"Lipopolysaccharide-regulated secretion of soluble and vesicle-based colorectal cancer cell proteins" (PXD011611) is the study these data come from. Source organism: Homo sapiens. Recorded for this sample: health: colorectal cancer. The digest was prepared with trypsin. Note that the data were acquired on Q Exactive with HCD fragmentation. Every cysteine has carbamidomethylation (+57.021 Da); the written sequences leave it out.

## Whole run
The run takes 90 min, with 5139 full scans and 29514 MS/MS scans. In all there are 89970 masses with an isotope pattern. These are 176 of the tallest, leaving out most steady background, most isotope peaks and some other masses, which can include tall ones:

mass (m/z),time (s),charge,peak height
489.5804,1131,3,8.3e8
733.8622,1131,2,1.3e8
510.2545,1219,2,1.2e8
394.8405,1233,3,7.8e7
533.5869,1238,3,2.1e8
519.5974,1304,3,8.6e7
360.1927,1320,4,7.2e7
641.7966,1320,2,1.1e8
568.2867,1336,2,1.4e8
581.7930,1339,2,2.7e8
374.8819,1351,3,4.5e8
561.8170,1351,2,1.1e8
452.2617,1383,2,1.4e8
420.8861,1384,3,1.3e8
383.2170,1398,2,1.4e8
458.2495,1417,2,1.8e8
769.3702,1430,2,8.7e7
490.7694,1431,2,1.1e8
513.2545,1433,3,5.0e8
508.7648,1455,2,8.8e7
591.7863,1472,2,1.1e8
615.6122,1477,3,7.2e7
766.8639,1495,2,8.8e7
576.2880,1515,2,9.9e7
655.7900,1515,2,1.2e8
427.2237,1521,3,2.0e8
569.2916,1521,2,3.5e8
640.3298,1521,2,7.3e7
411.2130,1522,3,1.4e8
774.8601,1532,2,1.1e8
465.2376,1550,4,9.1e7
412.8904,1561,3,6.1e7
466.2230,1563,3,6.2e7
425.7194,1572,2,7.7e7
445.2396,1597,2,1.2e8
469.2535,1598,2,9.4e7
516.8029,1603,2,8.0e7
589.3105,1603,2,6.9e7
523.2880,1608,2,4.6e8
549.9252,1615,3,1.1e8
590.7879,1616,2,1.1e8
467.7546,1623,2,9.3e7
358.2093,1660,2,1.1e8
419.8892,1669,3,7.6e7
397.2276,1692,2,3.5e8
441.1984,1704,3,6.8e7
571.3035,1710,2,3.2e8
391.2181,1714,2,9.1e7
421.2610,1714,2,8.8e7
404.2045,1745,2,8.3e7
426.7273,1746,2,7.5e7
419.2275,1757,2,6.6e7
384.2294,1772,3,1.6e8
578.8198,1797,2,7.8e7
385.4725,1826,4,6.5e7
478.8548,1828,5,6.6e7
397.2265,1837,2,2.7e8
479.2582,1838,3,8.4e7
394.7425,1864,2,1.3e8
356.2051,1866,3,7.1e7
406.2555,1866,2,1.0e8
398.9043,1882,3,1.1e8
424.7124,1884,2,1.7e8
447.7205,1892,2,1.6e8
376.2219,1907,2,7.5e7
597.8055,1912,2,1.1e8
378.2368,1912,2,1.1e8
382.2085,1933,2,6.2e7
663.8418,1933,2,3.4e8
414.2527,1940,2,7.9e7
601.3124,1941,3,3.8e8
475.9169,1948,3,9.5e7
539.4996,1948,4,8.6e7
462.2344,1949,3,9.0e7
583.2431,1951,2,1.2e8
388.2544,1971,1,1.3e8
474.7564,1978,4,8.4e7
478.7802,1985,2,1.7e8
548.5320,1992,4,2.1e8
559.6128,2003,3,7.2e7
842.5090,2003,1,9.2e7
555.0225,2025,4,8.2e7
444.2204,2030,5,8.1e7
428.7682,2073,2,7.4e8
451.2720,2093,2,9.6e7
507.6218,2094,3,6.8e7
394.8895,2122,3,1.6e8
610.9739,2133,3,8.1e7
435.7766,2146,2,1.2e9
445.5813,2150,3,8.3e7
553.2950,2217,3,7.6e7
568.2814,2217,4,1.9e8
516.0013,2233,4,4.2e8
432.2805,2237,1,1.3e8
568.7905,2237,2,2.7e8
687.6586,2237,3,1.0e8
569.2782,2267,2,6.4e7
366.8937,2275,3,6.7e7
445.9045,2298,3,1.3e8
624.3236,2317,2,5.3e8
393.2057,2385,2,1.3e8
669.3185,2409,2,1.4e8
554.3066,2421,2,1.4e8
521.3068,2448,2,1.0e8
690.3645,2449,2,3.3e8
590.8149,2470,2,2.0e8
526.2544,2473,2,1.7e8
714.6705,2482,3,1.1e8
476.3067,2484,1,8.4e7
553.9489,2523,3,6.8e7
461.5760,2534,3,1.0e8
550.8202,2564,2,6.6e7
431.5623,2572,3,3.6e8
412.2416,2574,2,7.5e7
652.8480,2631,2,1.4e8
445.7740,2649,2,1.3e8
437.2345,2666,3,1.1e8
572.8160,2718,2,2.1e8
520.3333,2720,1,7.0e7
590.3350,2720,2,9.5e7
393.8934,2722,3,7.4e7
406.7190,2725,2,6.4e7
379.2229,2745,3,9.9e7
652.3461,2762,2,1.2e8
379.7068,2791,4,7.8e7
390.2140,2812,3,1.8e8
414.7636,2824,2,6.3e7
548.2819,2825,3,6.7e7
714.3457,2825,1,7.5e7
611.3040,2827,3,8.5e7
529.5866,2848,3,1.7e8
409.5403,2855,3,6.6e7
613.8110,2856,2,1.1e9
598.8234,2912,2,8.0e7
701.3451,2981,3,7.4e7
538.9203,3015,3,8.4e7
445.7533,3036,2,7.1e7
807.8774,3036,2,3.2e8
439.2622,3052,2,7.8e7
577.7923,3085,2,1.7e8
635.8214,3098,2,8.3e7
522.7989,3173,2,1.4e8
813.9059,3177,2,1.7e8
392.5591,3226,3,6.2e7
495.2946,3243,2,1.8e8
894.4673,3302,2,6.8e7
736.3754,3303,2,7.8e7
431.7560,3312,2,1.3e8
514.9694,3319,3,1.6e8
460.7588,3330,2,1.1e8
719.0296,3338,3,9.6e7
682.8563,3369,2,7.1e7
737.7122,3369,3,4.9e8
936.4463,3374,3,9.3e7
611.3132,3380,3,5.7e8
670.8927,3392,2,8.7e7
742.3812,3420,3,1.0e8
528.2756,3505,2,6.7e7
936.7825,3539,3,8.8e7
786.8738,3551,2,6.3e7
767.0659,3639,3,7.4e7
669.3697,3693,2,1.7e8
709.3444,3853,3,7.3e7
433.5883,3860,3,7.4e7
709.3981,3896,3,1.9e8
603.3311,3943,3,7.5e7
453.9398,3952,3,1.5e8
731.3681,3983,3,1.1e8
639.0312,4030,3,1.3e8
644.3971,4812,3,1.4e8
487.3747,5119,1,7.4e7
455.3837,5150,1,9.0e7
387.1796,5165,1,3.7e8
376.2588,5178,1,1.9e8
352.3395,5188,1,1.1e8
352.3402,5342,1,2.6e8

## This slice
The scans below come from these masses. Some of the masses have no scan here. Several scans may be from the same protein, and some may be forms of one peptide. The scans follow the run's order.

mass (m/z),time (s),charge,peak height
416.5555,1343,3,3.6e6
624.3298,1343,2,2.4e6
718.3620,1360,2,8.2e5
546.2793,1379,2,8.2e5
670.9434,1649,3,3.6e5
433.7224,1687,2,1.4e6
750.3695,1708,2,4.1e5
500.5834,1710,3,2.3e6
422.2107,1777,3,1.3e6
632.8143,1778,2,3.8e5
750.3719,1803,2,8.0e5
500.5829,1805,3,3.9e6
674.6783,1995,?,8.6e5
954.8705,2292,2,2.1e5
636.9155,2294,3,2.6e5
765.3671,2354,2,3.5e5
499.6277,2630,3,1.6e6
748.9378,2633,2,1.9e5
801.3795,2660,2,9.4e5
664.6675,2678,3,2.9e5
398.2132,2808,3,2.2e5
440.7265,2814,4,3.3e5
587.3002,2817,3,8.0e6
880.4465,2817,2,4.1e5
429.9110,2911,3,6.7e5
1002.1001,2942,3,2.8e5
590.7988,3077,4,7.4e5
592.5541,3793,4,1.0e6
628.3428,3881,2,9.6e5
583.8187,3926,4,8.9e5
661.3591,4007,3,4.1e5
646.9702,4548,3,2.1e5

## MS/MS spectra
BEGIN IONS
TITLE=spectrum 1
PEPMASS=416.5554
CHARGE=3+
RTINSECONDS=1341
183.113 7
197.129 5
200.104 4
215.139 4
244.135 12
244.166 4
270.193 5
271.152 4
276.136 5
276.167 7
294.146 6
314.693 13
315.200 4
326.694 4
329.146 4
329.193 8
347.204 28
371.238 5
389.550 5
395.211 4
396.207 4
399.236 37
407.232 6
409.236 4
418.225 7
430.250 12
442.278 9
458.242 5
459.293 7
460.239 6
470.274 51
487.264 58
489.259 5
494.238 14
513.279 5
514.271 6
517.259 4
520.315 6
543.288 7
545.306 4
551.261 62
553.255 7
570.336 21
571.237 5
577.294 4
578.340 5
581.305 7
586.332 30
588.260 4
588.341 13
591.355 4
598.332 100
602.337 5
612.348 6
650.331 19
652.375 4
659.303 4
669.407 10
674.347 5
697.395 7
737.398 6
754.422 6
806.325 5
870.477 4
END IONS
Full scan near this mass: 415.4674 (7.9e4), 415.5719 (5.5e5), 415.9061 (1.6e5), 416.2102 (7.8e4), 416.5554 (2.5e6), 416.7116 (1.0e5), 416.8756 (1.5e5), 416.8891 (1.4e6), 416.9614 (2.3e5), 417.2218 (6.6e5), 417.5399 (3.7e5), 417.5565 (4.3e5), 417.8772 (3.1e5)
Match: RLEAQVGM[Oxidation]ATR
Confidence: very high, 99%
Competing matches: -
Protein: Tumor necrosis factor receptor superfamily member 19L (RELT, Q969Z4)
Identified fragments:
m/z 598.332: b5
m/z 551.261: y5
m/z 487.264: y5-CH4SO
m/z 470.274: b4
m/z 399.236: b3
m/z 586.332: y6-CH4SO
m/z 347.204: y3
m/z 570.336: a5
m/z 650.331: y6
m/z 494.238: y4
m/z 244.135: y5-CH4SO++
m/z 669.407: a6
m/z 442.278: a4
m/z 329.193: y3-H2O
m/z 276.167: y2
m/z 581.305: b5-NH3
m/z 697.395: b6
m/z 754.422: b7
m/z 737.398: b7-NH3
m/z 371.238: a3
m/z 276.136: y5++
m/z 270.193: b2
m/z 329.146: internal EAQ
m/z 200.104: internal AQ

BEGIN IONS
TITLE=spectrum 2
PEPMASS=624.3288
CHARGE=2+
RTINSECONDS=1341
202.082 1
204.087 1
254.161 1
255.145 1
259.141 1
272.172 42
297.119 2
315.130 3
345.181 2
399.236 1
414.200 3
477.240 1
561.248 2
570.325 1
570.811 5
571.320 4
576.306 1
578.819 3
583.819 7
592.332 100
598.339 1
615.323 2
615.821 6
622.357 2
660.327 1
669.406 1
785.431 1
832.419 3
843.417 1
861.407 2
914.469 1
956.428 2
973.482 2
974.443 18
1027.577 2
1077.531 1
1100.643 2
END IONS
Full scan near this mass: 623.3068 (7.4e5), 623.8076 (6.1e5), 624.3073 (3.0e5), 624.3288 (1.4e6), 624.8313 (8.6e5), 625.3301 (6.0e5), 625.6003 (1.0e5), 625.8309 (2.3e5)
Match: RLEAQVGM[Oxidation]ATR
Confidence: low, 60%
Competing matches: -
Protein: Tumor necrosis factor receptor superfamily member 19L (RELT, Q969Z4), if the peptide is right
Identified fragments:
m/z 592.332: precursor-CH4SO++
m/z 615.821: precursor-NH3++
m/z 615.323: precursor-H2O++
m/z 785.431: y8-CH4SO
m/z 259.141: y2-NH3
m/z 399.236: b3
m/z 598.339: b5
m/z 914.469: y9-CH4SO

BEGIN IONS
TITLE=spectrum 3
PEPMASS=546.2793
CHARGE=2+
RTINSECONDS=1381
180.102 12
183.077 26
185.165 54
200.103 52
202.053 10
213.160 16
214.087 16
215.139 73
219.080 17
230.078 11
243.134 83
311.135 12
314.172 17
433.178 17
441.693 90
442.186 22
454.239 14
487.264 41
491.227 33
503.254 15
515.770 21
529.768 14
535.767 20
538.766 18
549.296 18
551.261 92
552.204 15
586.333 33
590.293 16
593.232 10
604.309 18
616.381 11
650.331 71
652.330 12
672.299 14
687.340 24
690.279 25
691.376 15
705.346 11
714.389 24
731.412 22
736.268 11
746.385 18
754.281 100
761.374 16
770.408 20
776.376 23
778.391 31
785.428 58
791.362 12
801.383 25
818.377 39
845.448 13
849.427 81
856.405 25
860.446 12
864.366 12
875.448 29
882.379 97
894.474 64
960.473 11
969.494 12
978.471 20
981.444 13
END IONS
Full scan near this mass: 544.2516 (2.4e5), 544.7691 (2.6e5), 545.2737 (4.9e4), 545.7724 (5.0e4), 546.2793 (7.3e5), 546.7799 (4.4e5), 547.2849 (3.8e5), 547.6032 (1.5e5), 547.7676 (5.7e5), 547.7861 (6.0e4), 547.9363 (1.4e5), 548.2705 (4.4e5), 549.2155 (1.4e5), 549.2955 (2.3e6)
Against scan 1, this peptide measures about 156.10 Da lighter. Shared peaks include scan 1's y5 and y6. Moved by the same mass: that scan's b3 to 243.134 (b2 here), b4 to 314.172 (b3 here).
Match: LEAQVGM[Oxidation]ATR
Confidence: very high, 99%
Competing matches: -
Protein: Tumor necrosis factor receptor superfamily member 19L (RELT, Q969Z4)
Identified fragments:
m/z 551.261: y5
m/z 243.134: b2
m/z 849.427: y8
m/z 215.139: a2
m/z 650.331: y6
m/z 785.428: y8-CH4SO
m/z 487.264: y5-CH4SO
m/z 586.333: y6-CH4SO
m/z 778.391: y7
m/z 714.389: y7-CH4SO
m/z 978.471: y9
m/z 314.172: b3

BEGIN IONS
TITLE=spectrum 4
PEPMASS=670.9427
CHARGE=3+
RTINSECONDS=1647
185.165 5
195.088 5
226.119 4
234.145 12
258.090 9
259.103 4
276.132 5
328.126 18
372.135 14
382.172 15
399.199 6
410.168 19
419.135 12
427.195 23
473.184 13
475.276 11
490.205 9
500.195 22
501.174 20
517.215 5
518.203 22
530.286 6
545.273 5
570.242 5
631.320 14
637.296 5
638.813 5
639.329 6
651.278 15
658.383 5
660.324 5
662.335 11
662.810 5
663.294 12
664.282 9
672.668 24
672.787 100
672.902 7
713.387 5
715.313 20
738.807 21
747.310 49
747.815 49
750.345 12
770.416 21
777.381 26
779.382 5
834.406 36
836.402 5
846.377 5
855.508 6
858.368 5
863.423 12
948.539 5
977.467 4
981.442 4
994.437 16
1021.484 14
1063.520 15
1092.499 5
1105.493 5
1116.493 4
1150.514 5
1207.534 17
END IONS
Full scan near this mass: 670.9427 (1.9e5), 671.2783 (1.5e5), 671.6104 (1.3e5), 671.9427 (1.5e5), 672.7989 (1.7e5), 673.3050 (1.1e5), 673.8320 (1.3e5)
Match: SGNCVPCNQCGPGM[Oxidation]ELSK
Confidence: high, 90%
Competing matches: -
Protein: Tumor necrosis factor receptor superfamily member 19 (TNFRSF19, Q9NS68)
Identified fragments:
m/z 747.815: y13++ isotope
m/z 747.310: y13++
m/z 834.406: y8
m/z 777.381: y7
m/z 500.195: b5-H2O
m/z 518.203: b5
m/z 738.807: y13-NH3++
m/z 501.174: b5-NH3
m/z 715.313: y13-CH4SO++
m/z 994.437: y9
m/z 372.135: internal PCN
m/z 663.294: y6-NH3
m/z 419.135: b4
m/z 234.145: y2
m/z 490.205: a5
m/z 713.387: y7-CH4SO
m/z 259.103: b3

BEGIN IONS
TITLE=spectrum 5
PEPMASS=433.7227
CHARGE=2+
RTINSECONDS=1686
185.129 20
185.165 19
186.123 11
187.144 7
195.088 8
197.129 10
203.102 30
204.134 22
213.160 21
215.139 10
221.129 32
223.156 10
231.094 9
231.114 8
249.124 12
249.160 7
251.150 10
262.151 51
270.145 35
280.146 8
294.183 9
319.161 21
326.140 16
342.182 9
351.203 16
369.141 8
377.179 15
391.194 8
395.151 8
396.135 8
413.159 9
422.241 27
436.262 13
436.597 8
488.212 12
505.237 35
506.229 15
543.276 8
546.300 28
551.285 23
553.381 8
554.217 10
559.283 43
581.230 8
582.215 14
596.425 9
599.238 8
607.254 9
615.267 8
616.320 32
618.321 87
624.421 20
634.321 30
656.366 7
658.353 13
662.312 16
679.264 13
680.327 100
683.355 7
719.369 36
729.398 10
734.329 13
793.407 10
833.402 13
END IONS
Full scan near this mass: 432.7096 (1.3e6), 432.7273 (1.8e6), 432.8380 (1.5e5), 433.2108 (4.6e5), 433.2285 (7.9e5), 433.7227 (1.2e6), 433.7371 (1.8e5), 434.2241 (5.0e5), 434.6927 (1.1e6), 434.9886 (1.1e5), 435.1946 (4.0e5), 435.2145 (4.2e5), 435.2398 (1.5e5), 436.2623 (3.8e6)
Match: FTLQDSR
Confidence: very high, 99%
Competing matches: -
Protein: Pleckstrin homology domain-containing family B member 2 (PLEKHB2, Q96CS7)
Identified fragments:
m/z 618.321: y5
m/z 262.151: y2
m/z 719.369: y6
m/z 505.237: y4
m/z 221.129: a2
m/z 377.179: y3
m/z 249.124: b2
m/z 488.212: y4-NH3
m/z 231.114: b2-H2O

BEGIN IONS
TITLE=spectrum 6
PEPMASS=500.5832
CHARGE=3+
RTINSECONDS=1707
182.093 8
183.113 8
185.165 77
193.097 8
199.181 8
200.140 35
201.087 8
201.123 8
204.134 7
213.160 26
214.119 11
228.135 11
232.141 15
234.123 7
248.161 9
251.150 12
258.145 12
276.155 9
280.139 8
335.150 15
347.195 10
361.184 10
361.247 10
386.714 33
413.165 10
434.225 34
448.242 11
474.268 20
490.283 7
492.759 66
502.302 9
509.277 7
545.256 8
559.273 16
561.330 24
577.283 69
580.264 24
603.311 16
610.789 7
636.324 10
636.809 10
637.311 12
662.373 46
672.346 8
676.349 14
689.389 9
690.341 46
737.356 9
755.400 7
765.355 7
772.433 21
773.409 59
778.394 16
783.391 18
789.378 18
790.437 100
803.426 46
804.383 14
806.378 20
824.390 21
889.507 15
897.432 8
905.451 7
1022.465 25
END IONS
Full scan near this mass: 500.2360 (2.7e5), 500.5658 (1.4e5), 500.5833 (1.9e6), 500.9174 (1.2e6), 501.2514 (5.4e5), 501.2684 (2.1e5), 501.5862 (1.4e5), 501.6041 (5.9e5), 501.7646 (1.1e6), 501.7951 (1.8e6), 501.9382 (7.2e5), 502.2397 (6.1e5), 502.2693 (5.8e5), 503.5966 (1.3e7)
Match: NIIHGSDSVE[Methyl]SAEK
Confidence: high, 90%
Competing matches: -
Protein: Nucleoside diphosphate kinase A (NME1, P15531)
Identified fragments:
m/z 577.283: y5
m/z 200.140: a2
m/z 434.225: y4
m/z 1022.465: y10
m/z 580.264: y11++
m/z 824.390: b8
m/z 806.378: b8-H2O
m/z 559.273: y5-H2O
m/z 676.349: y6
m/z 258.145: y2-H2O
m/z 637.311: y12++ isotope
m/z 228.135: b2
m/z 636.809: y12++
m/z 347.195: y3
m/z 276.155: y2
m/z 737.356: b7
m/z 280.139: y5-H2O++
m/z 905.451: b9-H2O

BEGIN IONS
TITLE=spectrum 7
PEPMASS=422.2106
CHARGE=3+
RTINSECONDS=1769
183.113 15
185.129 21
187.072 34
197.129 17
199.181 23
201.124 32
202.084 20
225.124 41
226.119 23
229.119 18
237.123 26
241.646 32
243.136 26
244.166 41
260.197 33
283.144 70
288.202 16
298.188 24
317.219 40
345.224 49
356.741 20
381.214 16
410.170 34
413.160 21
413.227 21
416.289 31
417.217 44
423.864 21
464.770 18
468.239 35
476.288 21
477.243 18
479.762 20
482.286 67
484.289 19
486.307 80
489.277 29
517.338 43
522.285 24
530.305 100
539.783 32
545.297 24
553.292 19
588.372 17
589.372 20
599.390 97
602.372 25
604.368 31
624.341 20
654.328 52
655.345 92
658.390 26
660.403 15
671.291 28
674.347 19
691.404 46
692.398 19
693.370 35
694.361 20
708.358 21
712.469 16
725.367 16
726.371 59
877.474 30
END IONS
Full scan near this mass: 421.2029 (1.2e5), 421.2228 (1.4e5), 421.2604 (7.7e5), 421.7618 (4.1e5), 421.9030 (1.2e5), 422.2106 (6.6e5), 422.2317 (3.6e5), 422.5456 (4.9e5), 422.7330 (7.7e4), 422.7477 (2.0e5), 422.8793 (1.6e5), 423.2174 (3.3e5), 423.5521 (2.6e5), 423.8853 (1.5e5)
Match: DASNWSTDKLK
Confidence: high, 90%
Competing matches: -
Protein: Activator of 90 kDa heat shock protein ATPase homolog 1 (AHSA1, O95433)
Identified fragments:
m/z 691.404: y6
m/z 187.072: b2
m/z 260.197: y2
m/z 539.783: y9++
m/z 604.368: y5
m/z 877.474: y7

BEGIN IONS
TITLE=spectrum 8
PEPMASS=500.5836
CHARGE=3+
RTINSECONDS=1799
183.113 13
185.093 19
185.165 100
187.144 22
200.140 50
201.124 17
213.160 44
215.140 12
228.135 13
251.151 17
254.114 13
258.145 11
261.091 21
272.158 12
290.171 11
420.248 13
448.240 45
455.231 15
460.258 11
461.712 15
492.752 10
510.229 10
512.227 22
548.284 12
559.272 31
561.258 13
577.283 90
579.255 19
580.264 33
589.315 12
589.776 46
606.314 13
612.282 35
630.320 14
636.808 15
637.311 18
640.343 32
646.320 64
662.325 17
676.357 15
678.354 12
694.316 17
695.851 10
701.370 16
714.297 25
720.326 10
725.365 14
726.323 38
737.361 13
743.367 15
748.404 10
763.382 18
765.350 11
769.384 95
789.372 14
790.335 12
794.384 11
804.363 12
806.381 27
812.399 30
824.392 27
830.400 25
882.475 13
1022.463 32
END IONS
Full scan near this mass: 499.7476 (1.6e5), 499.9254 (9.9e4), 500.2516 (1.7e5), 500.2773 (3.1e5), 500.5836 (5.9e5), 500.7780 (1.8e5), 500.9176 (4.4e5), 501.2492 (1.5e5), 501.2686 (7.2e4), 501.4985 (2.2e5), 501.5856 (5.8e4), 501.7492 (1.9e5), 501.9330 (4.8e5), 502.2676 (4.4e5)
Same precursor as scan 6, but 2 min later. A modification may sit on another residue here, which would move the fragments between the two sites. Shared peaks include scan 6's b2, b7, b8, y5, y6, y10, y11++ and y12++.
Match: NIIHGSDSVESAE[Methyl]K
Confidence: high, 85%
Competing matches: -
Protein: Nucleoside diphosphate kinase A (NME1, P15531)
Identified fragments:
m/z 577.283: y5
m/z 200.140: a2
m/z 448.240: y4
m/z 580.264: y11++
m/z 1022.463: y10
m/z 559.272: y5-H2O
m/z 824.392: b8
m/z 806.381: b8-H2O
m/z 637.311: y12++ isotope
m/z 763.382: y7
m/z 636.808: y12++
m/z 676.357: y6
m/z 228.135: b2
m/z 737.361: b7
m/z 272.158: y2-H2O
m/z 290.171: y2
m/z 720.326: b7-NH3

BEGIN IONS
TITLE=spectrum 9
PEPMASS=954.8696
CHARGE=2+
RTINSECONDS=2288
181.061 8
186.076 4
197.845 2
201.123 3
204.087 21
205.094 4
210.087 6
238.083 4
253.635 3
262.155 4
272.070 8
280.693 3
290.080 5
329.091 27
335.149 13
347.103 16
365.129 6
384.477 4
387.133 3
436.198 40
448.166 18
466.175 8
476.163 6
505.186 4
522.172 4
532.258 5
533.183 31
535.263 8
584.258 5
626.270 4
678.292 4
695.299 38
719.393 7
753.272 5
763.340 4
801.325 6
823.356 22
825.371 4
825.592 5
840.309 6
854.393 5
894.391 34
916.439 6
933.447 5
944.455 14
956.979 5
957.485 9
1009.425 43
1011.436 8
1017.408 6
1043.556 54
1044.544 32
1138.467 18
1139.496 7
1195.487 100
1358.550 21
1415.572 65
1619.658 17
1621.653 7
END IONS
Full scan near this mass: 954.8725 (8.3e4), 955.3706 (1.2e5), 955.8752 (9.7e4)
Match: ECGFGYGEDAQCVTCR
Confidence: very high, 99%
Competing matches: -
Protein: Tumor necrosis factor receptor superfamily member 19 (TNFRSF19, Q9NS68)
Identified fragments:
m/z 1195.487: y10
m/z 1415.572: y12
m/z 1009.425: y8
m/z 436.198: y3
m/z 695.299: y5
m/z 894.391: y7
m/z 533.183: b5-H2O
m/z 329.091: b3-H2O
m/z 823.356: y6
m/z 1358.550: y11
m/z 1138.467: y9
m/z 1619.658: y14
m/z 347.103: b3
m/z 335.149: y2
m/z 535.263: y4
m/z 272.070: b2-H2O
m/z 801.325: y14-H2O++
m/z 365.129: internal CGF
m/z 476.163: b4-H2O
m/z 290.080: b2
m/z 753.272: b7-H2O
m/z 201.123: internal VT

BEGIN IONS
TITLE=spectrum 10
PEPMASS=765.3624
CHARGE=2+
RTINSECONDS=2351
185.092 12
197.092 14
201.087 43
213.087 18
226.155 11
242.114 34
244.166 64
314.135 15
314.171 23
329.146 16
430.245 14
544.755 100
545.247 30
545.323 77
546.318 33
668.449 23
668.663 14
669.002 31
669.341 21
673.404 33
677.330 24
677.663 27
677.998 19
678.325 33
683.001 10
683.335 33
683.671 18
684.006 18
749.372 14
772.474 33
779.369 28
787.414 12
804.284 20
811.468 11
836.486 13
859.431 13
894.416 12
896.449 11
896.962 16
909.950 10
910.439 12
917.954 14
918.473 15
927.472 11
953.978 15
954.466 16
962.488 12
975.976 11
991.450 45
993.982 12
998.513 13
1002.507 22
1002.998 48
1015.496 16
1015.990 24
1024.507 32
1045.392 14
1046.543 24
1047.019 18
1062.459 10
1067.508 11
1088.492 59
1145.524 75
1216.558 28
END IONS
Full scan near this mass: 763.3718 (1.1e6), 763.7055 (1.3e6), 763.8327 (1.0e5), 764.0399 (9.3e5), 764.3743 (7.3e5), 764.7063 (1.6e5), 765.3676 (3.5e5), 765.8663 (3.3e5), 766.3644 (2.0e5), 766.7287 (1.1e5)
Match: GE[Methyl]IAGPPDTPYEGGR
Confidence: high, 90%
Competing matches: -
Protein: Ubiquitin-conjugating enzyme E2 K (UBE2K, P61086)
Identified fragments:
m/z 544.755: y10++
m/z 1145.524: y11
m/z 991.450: y9
m/z 201.087: b2
m/z 678.325: y6
m/z 779.369: y7
m/z 1216.558: y12
m/z 314.171: b3
m/z 314.135: internal PDT

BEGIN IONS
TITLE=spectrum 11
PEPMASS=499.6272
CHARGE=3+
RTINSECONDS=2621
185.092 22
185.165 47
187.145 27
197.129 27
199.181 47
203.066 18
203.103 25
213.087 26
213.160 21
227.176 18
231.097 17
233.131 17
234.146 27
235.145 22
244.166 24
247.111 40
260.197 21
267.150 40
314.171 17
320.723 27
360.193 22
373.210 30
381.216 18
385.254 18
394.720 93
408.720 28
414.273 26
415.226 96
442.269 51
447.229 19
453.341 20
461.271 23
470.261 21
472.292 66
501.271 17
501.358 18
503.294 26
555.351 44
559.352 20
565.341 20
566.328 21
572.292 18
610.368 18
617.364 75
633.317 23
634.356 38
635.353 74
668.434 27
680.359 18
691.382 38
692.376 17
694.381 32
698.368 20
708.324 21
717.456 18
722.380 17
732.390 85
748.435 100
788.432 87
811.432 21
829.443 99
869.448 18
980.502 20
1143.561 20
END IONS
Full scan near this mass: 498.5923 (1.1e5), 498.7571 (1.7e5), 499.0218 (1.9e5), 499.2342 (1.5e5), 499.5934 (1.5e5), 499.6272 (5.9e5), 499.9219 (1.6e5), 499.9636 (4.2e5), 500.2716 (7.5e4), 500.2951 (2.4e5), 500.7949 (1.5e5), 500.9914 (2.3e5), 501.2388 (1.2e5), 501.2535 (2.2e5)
Match: IIKEALPDGVNISK
Confidence: very high, 99%
Competing matches: -
Protein: DNA polymerase epsilon subunit 3 (POLE3, Q9NRF9)
Identified fragments:
m/z 829.443: y8
m/z 415.226: y8++
m/z 732.390: y7
m/z 617.364: y6
m/z 442.269: internal IKEA
m/z 199.181: a2
m/z 555.351: b5
m/z 668.434: b6
m/z 234.146: y2
m/z 461.271: y4
m/z 811.432: y8-H2O
m/z 227.176: b2
m/z 314.171: internal EAL

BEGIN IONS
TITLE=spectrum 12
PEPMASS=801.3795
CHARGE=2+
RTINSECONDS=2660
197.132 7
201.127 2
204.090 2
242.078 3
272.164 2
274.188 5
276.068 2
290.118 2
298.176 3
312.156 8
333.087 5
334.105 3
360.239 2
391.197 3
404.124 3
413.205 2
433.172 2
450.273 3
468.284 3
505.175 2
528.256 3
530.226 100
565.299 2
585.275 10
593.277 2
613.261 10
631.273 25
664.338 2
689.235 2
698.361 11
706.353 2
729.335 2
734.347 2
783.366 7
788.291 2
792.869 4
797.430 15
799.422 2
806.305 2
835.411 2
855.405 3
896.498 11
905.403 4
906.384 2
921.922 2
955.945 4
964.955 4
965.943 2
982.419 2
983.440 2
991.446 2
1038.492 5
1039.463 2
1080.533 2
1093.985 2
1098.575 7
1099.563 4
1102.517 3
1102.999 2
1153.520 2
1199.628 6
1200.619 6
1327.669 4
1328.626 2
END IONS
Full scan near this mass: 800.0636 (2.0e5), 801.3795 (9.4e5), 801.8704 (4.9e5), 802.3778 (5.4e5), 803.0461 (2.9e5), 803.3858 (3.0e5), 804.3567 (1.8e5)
Match: unknown

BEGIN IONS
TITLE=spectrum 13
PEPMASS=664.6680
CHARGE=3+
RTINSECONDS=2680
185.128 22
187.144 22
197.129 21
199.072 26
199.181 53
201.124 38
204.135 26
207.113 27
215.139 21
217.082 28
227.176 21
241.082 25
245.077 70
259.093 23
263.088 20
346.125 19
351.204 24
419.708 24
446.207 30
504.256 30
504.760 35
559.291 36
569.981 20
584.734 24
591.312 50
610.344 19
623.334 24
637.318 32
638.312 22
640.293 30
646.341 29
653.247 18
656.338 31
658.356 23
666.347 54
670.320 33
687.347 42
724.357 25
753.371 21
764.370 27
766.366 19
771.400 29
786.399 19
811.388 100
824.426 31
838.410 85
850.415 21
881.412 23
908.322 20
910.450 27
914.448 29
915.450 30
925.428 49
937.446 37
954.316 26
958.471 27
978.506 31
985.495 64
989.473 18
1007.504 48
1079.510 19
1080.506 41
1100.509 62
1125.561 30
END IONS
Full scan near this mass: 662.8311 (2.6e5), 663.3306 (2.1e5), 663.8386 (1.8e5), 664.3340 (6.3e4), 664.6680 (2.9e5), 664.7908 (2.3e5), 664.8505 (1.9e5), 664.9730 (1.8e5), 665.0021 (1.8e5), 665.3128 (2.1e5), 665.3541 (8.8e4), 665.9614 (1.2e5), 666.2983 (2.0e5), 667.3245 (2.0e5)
Match: LW[Oxidation]AHVYAGAPVSSPEYTK
Confidence: very low, 35%
Competing matches: -
Protein: Ubiquitin-conjugating enzyme E2 K (UBE2K, P61086), if the peptide is right
Identified fragments:
m/z 811.388: y7
m/z 985.495: b9
m/z 591.312: b11++
m/z 1007.504: y9
m/z 559.291: y11-H2O++
m/z 504.760: y9++ isotope
m/z 637.318: y5
m/z 915.450: b8 isotope
m/z 504.256: y9++
m/z 914.448: b8
m/z 910.450: y8
m/z 724.357: y6
m/z 623.334: b5
m/z 786.399: b6

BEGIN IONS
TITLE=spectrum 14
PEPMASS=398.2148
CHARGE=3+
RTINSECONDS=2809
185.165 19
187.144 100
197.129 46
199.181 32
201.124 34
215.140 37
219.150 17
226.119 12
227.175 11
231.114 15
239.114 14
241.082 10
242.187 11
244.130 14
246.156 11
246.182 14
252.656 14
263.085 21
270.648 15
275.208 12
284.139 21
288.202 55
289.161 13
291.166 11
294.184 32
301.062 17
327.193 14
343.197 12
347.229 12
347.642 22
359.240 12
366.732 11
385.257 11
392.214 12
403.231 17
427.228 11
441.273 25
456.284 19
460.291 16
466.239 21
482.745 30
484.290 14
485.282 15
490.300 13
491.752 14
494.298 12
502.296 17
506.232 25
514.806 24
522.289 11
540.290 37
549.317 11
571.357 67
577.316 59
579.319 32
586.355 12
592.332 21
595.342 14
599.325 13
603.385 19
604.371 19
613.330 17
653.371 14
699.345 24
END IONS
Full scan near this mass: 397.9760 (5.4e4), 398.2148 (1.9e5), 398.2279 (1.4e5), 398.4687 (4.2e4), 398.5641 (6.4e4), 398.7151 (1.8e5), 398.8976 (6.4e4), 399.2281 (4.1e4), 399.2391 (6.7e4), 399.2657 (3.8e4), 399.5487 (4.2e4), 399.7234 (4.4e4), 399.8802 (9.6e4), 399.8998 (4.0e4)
Match: TFISYSVTFK
Confidence: low, 45%
Competing matches: -
Protein: Ferroptosis suppressor protein 1 (AIFM2, Q9BRQ8), if the peptide is right
Identified fragments:
m/z 294.184: y2
m/z 699.345: b6
m/z 231.114: b2-H2O
m/z 392.214: precursor-H2O+++
m/z 494.298: y4
m/z 291.166: y5++

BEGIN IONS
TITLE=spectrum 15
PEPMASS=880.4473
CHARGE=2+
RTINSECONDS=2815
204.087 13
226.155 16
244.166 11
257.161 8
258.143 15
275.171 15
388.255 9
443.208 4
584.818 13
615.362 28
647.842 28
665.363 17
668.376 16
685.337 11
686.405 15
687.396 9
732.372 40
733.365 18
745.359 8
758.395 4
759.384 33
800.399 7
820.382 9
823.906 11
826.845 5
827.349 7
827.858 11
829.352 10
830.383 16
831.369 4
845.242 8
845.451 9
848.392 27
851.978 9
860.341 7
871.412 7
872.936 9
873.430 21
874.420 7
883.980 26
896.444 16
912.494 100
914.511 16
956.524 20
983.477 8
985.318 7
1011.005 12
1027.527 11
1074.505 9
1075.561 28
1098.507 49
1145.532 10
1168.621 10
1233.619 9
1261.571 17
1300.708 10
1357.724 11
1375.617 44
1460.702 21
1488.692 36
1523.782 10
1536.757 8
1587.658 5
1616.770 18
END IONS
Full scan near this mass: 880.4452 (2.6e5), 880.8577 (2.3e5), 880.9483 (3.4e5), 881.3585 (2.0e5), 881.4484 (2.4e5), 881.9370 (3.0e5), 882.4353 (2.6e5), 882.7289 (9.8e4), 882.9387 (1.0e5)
Match: IECGPKYPEAPPFVR
Confidence: very high, 99%
Competing matches: -
Protein: Ubiquitin-conjugating enzyme E2 variant 1 (UBE2V1, Q13404)
Identified fragments:
m/z 912.494: y8
m/z 759.384: y13++
m/z 615.362: y5
m/z 1075.561: y9
m/z 848.392: b7
m/z 830.383: b7-H2O
m/z 686.405: y6
m/z 1357.724: y12
m/z 823.906: y14++
m/z 685.337: b6
m/z 1300.708: y11
m/z 1145.532: b10
m/z 1074.505: b9
m/z 257.161: y2-NH3
m/z 831.369: b7-NH3
m/z 443.208: internal CGPK

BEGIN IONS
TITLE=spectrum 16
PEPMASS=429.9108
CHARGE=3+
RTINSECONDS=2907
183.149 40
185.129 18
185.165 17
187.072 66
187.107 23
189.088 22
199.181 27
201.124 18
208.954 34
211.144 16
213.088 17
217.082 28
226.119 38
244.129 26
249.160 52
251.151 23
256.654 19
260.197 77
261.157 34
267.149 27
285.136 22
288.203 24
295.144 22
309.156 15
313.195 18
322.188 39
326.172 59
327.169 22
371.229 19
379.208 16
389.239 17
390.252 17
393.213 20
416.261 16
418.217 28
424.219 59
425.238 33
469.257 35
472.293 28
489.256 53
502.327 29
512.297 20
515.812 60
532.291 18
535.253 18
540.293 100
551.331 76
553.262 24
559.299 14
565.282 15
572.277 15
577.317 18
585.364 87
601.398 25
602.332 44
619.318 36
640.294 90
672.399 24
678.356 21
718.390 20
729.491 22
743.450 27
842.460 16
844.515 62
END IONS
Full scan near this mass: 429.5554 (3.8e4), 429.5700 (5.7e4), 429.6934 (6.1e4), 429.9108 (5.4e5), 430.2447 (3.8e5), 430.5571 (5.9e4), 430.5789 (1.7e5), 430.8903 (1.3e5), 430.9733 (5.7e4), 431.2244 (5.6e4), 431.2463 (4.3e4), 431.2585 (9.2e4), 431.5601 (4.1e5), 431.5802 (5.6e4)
Match: DAASVDKVLELK
Confidence: very high, 99%
Competing matches: -
Protein: Heterogeneous nuclear ribonucleoprotein D-like (HNRNPDL, O14979)
Identified fragments:
m/z 260.197: y2
m/z 551.331: y10++
m/z 187.072: b2
m/z 844.515: y7
m/z 515.812: y9++
m/z 502.327: y4
m/z 472.293: y8++
m/z 601.398: y5
m/z 729.491: y6
m/z 371.229: y3-H2O
m/z 389.239: y3

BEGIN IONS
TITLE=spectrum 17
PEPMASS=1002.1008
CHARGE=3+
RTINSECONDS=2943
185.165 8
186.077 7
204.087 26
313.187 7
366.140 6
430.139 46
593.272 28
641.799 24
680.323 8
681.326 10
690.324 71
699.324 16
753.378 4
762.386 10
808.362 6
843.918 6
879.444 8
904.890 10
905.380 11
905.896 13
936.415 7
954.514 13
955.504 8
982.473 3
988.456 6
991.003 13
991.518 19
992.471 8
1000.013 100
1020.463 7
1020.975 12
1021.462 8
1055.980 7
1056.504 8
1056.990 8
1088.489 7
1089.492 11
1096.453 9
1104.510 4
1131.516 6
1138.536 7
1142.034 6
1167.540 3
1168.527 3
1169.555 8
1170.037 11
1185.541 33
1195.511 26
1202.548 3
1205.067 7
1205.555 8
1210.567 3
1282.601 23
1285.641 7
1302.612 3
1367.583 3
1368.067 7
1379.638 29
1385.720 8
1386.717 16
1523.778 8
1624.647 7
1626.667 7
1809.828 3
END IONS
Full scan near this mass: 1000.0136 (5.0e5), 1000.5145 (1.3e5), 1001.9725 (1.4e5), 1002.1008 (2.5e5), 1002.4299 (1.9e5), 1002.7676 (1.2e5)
Match: LVGFQDM[Oxidation]ECVPCGDPPPPYEPHCASK selected as M+1
Confidence: high, 90%
Competing matches: -
Protein: Tumor necrosis factor receptor superfamily member 19 (TNFRSF19, Q9NS68)
Identified fragments:
m/z 690.324: y12++
m/z 430.139: internal PCGD
m/z 1185.541: y10
m/z 1379.638: y12
m/z 593.272: y10++
m/z 1195.511: b10
m/z 641.799: y11++
m/z 1282.601: y11
m/z 699.324: y6
m/z 1089.492: y9 isotope
m/z 904.890: y16++
m/z 681.326: y6-H2O
m/z 1096.453: b9
m/z 185.165: a2
m/z 1624.647: b14
m/z 1088.489: y9
m/z 936.415: b8
m/z 1131.516: b10-CH4SO
m/z 1168.527: y10-NH3
m/z 1167.540: y10-H2O

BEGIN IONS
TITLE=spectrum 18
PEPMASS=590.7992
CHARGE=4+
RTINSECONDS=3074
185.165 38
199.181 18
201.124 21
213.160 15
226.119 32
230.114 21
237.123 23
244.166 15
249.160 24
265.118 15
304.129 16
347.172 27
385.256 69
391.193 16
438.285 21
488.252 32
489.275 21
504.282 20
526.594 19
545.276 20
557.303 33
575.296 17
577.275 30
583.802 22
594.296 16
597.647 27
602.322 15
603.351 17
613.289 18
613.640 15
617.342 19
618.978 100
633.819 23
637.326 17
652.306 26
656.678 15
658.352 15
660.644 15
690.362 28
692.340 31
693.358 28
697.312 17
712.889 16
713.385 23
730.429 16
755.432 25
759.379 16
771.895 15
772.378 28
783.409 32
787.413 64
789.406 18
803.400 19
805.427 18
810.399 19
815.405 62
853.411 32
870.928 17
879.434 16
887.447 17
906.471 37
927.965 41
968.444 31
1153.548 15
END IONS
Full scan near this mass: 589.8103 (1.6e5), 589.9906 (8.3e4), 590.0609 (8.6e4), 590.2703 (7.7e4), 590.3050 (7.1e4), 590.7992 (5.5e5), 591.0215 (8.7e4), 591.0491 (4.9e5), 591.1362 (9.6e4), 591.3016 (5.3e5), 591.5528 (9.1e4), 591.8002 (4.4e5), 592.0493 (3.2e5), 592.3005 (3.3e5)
Match: AGTYLPQSYLIHEHM[Oxidation]VITDR
Confidence: very high, 99%
Competing matches: -
Protein: Integral membrane protein 2B (ITM2B, Q9Y287)
Identified fragments:
m/z 618.978: y15+++
m/z 815.405: y13++
m/z 927.965: y15++
m/z 488.252: b5-H2O
m/z 783.409: y13-CH4SO++
m/z 577.275: y9++
m/z 690.362: y11++
m/z 633.819: y10++
m/z 230.114: b3
m/z 504.282: y4
m/z 545.276: y9-CH4SO++
m/z 603.351: y5
m/z 887.447: y7
m/z 870.928: y14-NH3++
m/z 879.434: b15++
m/z 391.193: y3
m/z 656.678: y16+++
m/z 771.895: y12++
m/z 1153.548: y9

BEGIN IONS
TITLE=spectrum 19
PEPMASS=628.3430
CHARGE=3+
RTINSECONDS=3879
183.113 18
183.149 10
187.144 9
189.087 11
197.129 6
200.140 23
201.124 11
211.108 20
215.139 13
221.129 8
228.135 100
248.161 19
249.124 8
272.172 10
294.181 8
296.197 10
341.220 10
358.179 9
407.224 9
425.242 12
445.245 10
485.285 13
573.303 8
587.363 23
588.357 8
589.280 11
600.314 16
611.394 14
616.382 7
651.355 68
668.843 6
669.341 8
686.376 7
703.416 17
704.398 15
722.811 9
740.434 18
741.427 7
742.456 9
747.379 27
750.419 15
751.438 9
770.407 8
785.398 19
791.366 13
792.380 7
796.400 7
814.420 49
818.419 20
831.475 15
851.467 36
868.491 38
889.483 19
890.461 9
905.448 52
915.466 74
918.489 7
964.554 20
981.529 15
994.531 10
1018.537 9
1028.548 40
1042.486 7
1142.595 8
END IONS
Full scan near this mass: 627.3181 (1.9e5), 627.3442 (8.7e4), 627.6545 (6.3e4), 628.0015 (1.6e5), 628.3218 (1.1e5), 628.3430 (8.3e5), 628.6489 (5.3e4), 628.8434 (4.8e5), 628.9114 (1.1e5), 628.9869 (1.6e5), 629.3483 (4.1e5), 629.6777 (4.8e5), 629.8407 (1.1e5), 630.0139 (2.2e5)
Match: unknown

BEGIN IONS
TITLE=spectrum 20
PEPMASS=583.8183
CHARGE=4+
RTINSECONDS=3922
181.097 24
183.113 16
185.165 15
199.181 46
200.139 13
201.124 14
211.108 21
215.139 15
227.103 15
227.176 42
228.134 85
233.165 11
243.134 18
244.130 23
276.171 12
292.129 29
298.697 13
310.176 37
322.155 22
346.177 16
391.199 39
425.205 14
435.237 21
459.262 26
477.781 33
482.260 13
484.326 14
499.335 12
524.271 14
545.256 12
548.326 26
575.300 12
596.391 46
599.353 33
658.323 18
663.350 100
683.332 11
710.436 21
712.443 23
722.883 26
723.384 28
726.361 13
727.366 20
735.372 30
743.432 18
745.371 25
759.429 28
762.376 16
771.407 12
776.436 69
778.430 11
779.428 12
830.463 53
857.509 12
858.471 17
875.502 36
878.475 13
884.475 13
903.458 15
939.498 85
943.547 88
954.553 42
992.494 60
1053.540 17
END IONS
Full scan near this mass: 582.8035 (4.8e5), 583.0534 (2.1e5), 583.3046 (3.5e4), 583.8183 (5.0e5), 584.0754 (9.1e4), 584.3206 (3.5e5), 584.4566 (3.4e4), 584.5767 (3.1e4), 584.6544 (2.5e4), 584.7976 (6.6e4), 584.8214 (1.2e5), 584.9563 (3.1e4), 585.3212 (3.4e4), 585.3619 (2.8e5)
Match: YQLEIKIPETYPFNPPKVR
Confidence: high, 90%
Competing matches: -
Protein: Ubiquitin-conjugating enzyme E2 K (UBE2K, P61086)
Identified fragments:
m/z 596.391: y5
m/z 954.553: y8
m/z 477.781: y8++
m/z 292.129: b2
m/z 723.384: y12++ isotope
m/z 722.883: y12++
m/z 710.436: y6
m/z 482.260: y12+++
m/z 298.697: y5++
m/z 857.509: y7
m/z 779.428: y13++
m/z 499.335: y4

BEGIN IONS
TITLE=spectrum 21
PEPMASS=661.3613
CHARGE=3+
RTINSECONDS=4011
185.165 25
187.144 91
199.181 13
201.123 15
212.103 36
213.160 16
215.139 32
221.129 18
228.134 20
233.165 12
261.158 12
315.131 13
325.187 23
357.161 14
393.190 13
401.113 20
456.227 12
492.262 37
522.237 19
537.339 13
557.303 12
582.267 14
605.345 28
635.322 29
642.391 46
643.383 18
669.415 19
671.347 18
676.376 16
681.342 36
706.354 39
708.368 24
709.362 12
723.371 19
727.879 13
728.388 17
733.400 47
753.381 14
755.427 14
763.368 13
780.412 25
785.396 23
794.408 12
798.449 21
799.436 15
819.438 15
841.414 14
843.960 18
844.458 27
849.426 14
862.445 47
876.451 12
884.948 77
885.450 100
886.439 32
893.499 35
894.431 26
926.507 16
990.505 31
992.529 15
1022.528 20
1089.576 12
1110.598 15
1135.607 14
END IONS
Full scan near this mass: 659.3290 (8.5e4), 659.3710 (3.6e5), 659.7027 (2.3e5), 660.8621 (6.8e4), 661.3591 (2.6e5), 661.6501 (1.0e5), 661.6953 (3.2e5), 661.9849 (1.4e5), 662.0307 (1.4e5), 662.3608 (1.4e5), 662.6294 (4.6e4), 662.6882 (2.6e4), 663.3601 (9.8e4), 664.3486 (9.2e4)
Match: VLPNLPCVVQEGAIVM[Oxidation]AR
Confidence: high, 90%
Competing matches: -
Protein: Pyrroline-5-carboxylate reductase 3 (PYCR3, Q53H96)
Identified fragments:
m/z 885.450: y16++
m/z 733.400: y7
m/z 862.445: y8
m/z 492.262: y4
m/z 681.342: internal PNLPCV
m/z 893.499: b8
m/z 990.505: y9
m/z 605.345: y5
m/z 185.165: a2
m/z 325.187: internal LPN
m/z 798.449: y8-CH4SO
m/z 723.371: y13++
m/z 213.160: b2
m/z 926.507: y9-CH4SO
m/z 676.376: y6
m/z 582.267: internal PNLPC
m/z 357.161: internal PCV
m/z 393.190: y3
m/z 537.339: b5
m/z 315.131: internal QEG
m/z 876.451: b8-NH3
m/z 456.227: internal PCVV
m/z 1089.576: y10
m/z 794.408: b7
Probably mixed in: TIAQDYGVLKADEGISFR, charge 3, m/z 661.68; its peaks: b2 215.139, y6 708.368, y8 894.431, y9 1022.528, y10 1135.607

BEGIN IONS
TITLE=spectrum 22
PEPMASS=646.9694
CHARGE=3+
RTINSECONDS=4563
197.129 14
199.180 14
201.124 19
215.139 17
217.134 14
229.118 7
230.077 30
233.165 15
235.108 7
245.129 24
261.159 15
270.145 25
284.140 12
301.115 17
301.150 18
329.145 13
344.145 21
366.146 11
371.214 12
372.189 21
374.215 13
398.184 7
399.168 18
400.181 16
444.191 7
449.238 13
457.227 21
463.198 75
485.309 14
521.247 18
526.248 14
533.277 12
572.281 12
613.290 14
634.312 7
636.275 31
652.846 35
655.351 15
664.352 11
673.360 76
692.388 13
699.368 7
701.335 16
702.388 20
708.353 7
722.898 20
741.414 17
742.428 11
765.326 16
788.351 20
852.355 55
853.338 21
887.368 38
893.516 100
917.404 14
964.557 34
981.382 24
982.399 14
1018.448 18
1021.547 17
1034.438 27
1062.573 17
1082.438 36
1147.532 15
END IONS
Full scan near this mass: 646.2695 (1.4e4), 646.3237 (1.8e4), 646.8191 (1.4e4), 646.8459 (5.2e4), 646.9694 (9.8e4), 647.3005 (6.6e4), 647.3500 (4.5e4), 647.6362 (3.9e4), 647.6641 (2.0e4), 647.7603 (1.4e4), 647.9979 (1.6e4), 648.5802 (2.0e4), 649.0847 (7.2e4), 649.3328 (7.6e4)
Match: SSLLDDLLTESEDM[Oxidation]AQR
Confidence: high, 90%
Competing matches: -
Protein: Dynamin-1-like protein (DNM1L, O00429)
Identified fragments:
m/z 852.355: y7
m/z 1082.438: y9
m/z 636.275: y5
m/z 270.145: b3-H2O
m/z 981.382: y8
m/z 788.351: y7-CH4SO
m/z 521.247: y4
m/z 765.326: y6
m/z 613.290: b6-H2O
m/z 374.215: y3
m/z 572.281: y5-CH4SO

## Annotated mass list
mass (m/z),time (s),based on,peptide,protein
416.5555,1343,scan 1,RLEAQVGM[Oxidation]ATR,RELT
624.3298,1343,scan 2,RLEAQVGM[Oxidation]ATR (uncertain),"RELT, if the peptide is right"
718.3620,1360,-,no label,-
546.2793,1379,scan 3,LEAQVGM[Oxidation]ATR,RELT
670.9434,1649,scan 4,SGNCVPCNQCGPGM[Oxidation]ELSK,TNFRSF19
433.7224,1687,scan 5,FTLQDSR,PLEKHB2
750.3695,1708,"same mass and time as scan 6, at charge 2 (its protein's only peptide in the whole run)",NIIHGSDSVE[Methyl]SAEK,NME1 (rests on one peptide)
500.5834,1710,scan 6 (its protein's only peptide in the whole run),NIIHGSDSVE[Methyl]SAEK,NME1 (rests on one peptide)
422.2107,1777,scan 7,DASNWSTDKLK,AHSA1
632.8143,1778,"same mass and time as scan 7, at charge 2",DASNWSTDKLK,AHSA1
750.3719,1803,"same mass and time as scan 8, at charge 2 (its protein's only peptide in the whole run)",NIIHGSDSVESAE[Methyl]K,NME1 (rests on one peptide)
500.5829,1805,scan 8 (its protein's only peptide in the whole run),NIIHGSDSVESAE[Methyl]K,NME1 (rests on one peptide)
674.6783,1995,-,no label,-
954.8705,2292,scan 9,ECGFGYGEDAQCVTCR,TNFRSF19
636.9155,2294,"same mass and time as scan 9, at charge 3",ECGFGYGEDAQCVTCR,TNFRSF19
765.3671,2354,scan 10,GE[Methyl]IAGPPDTPYEGGR,UBE2K
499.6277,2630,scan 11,IIKEALPDGVNISK,POLE3
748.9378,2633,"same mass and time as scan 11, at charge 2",IIKEALPDGVNISK,POLE3
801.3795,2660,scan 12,no label,-
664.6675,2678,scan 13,LW[Oxidation]AHVYAGAPVSSPEYTK (only a guess),"UBE2K, if the peptide is right"
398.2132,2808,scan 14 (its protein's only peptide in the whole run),TFISYSVTFK (only a guess),"AIFM2, if the peptide is right (rests on one peptide)"
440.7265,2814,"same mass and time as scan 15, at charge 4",IECGPKYPEAPPFVR,UBE2V1
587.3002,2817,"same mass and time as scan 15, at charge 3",IECGPKYPEAPPFVR,UBE2V1
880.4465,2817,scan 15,IECGPKYPEAPPFVR,UBE2V1
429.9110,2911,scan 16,DAASVDKVLELK,HNRNPDL
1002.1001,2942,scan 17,LVGFQDM[Oxidation]ECVPCGDPPPPYEPHCASK selected as M+1,TNFRSF19
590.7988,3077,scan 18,AGTYLPQSYLIHEHM[Oxidation]VITDR,ITM2B
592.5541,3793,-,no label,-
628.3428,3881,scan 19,no label,-
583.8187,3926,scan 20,YQLEIKIPETYPFNPPKVR,UBE2K
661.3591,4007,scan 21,VLPNLPCVVQEGAIVM[Oxidation]AR,PYCR3
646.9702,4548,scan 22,SSLLDDLLTESEDM[Oxidation]AQR,DNM1L

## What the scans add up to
- Scans 1 and 3: 2 peptides of Tumor necrosis factor receptor superfamily member 19L (RELT, Q969Z4). These scans cover residues 76-86 of its 430 residues. Scan 2 may belong here too.
- Scans 4, 9 and 17: 3 peptides of Tumor necrosis factor receptor superfamily member 19 (TNFRSF19, Q9NS68). These scans cover residues 43-76 and 127-152 of its 423 residues.
- Scans 10 and 20: 2 peptides of Ubiquitin-conjugating enzyme E2 K (UBE2K, P61086). These scans cover residues 41-74 of its 200 residues. Scan 13 may belong here too.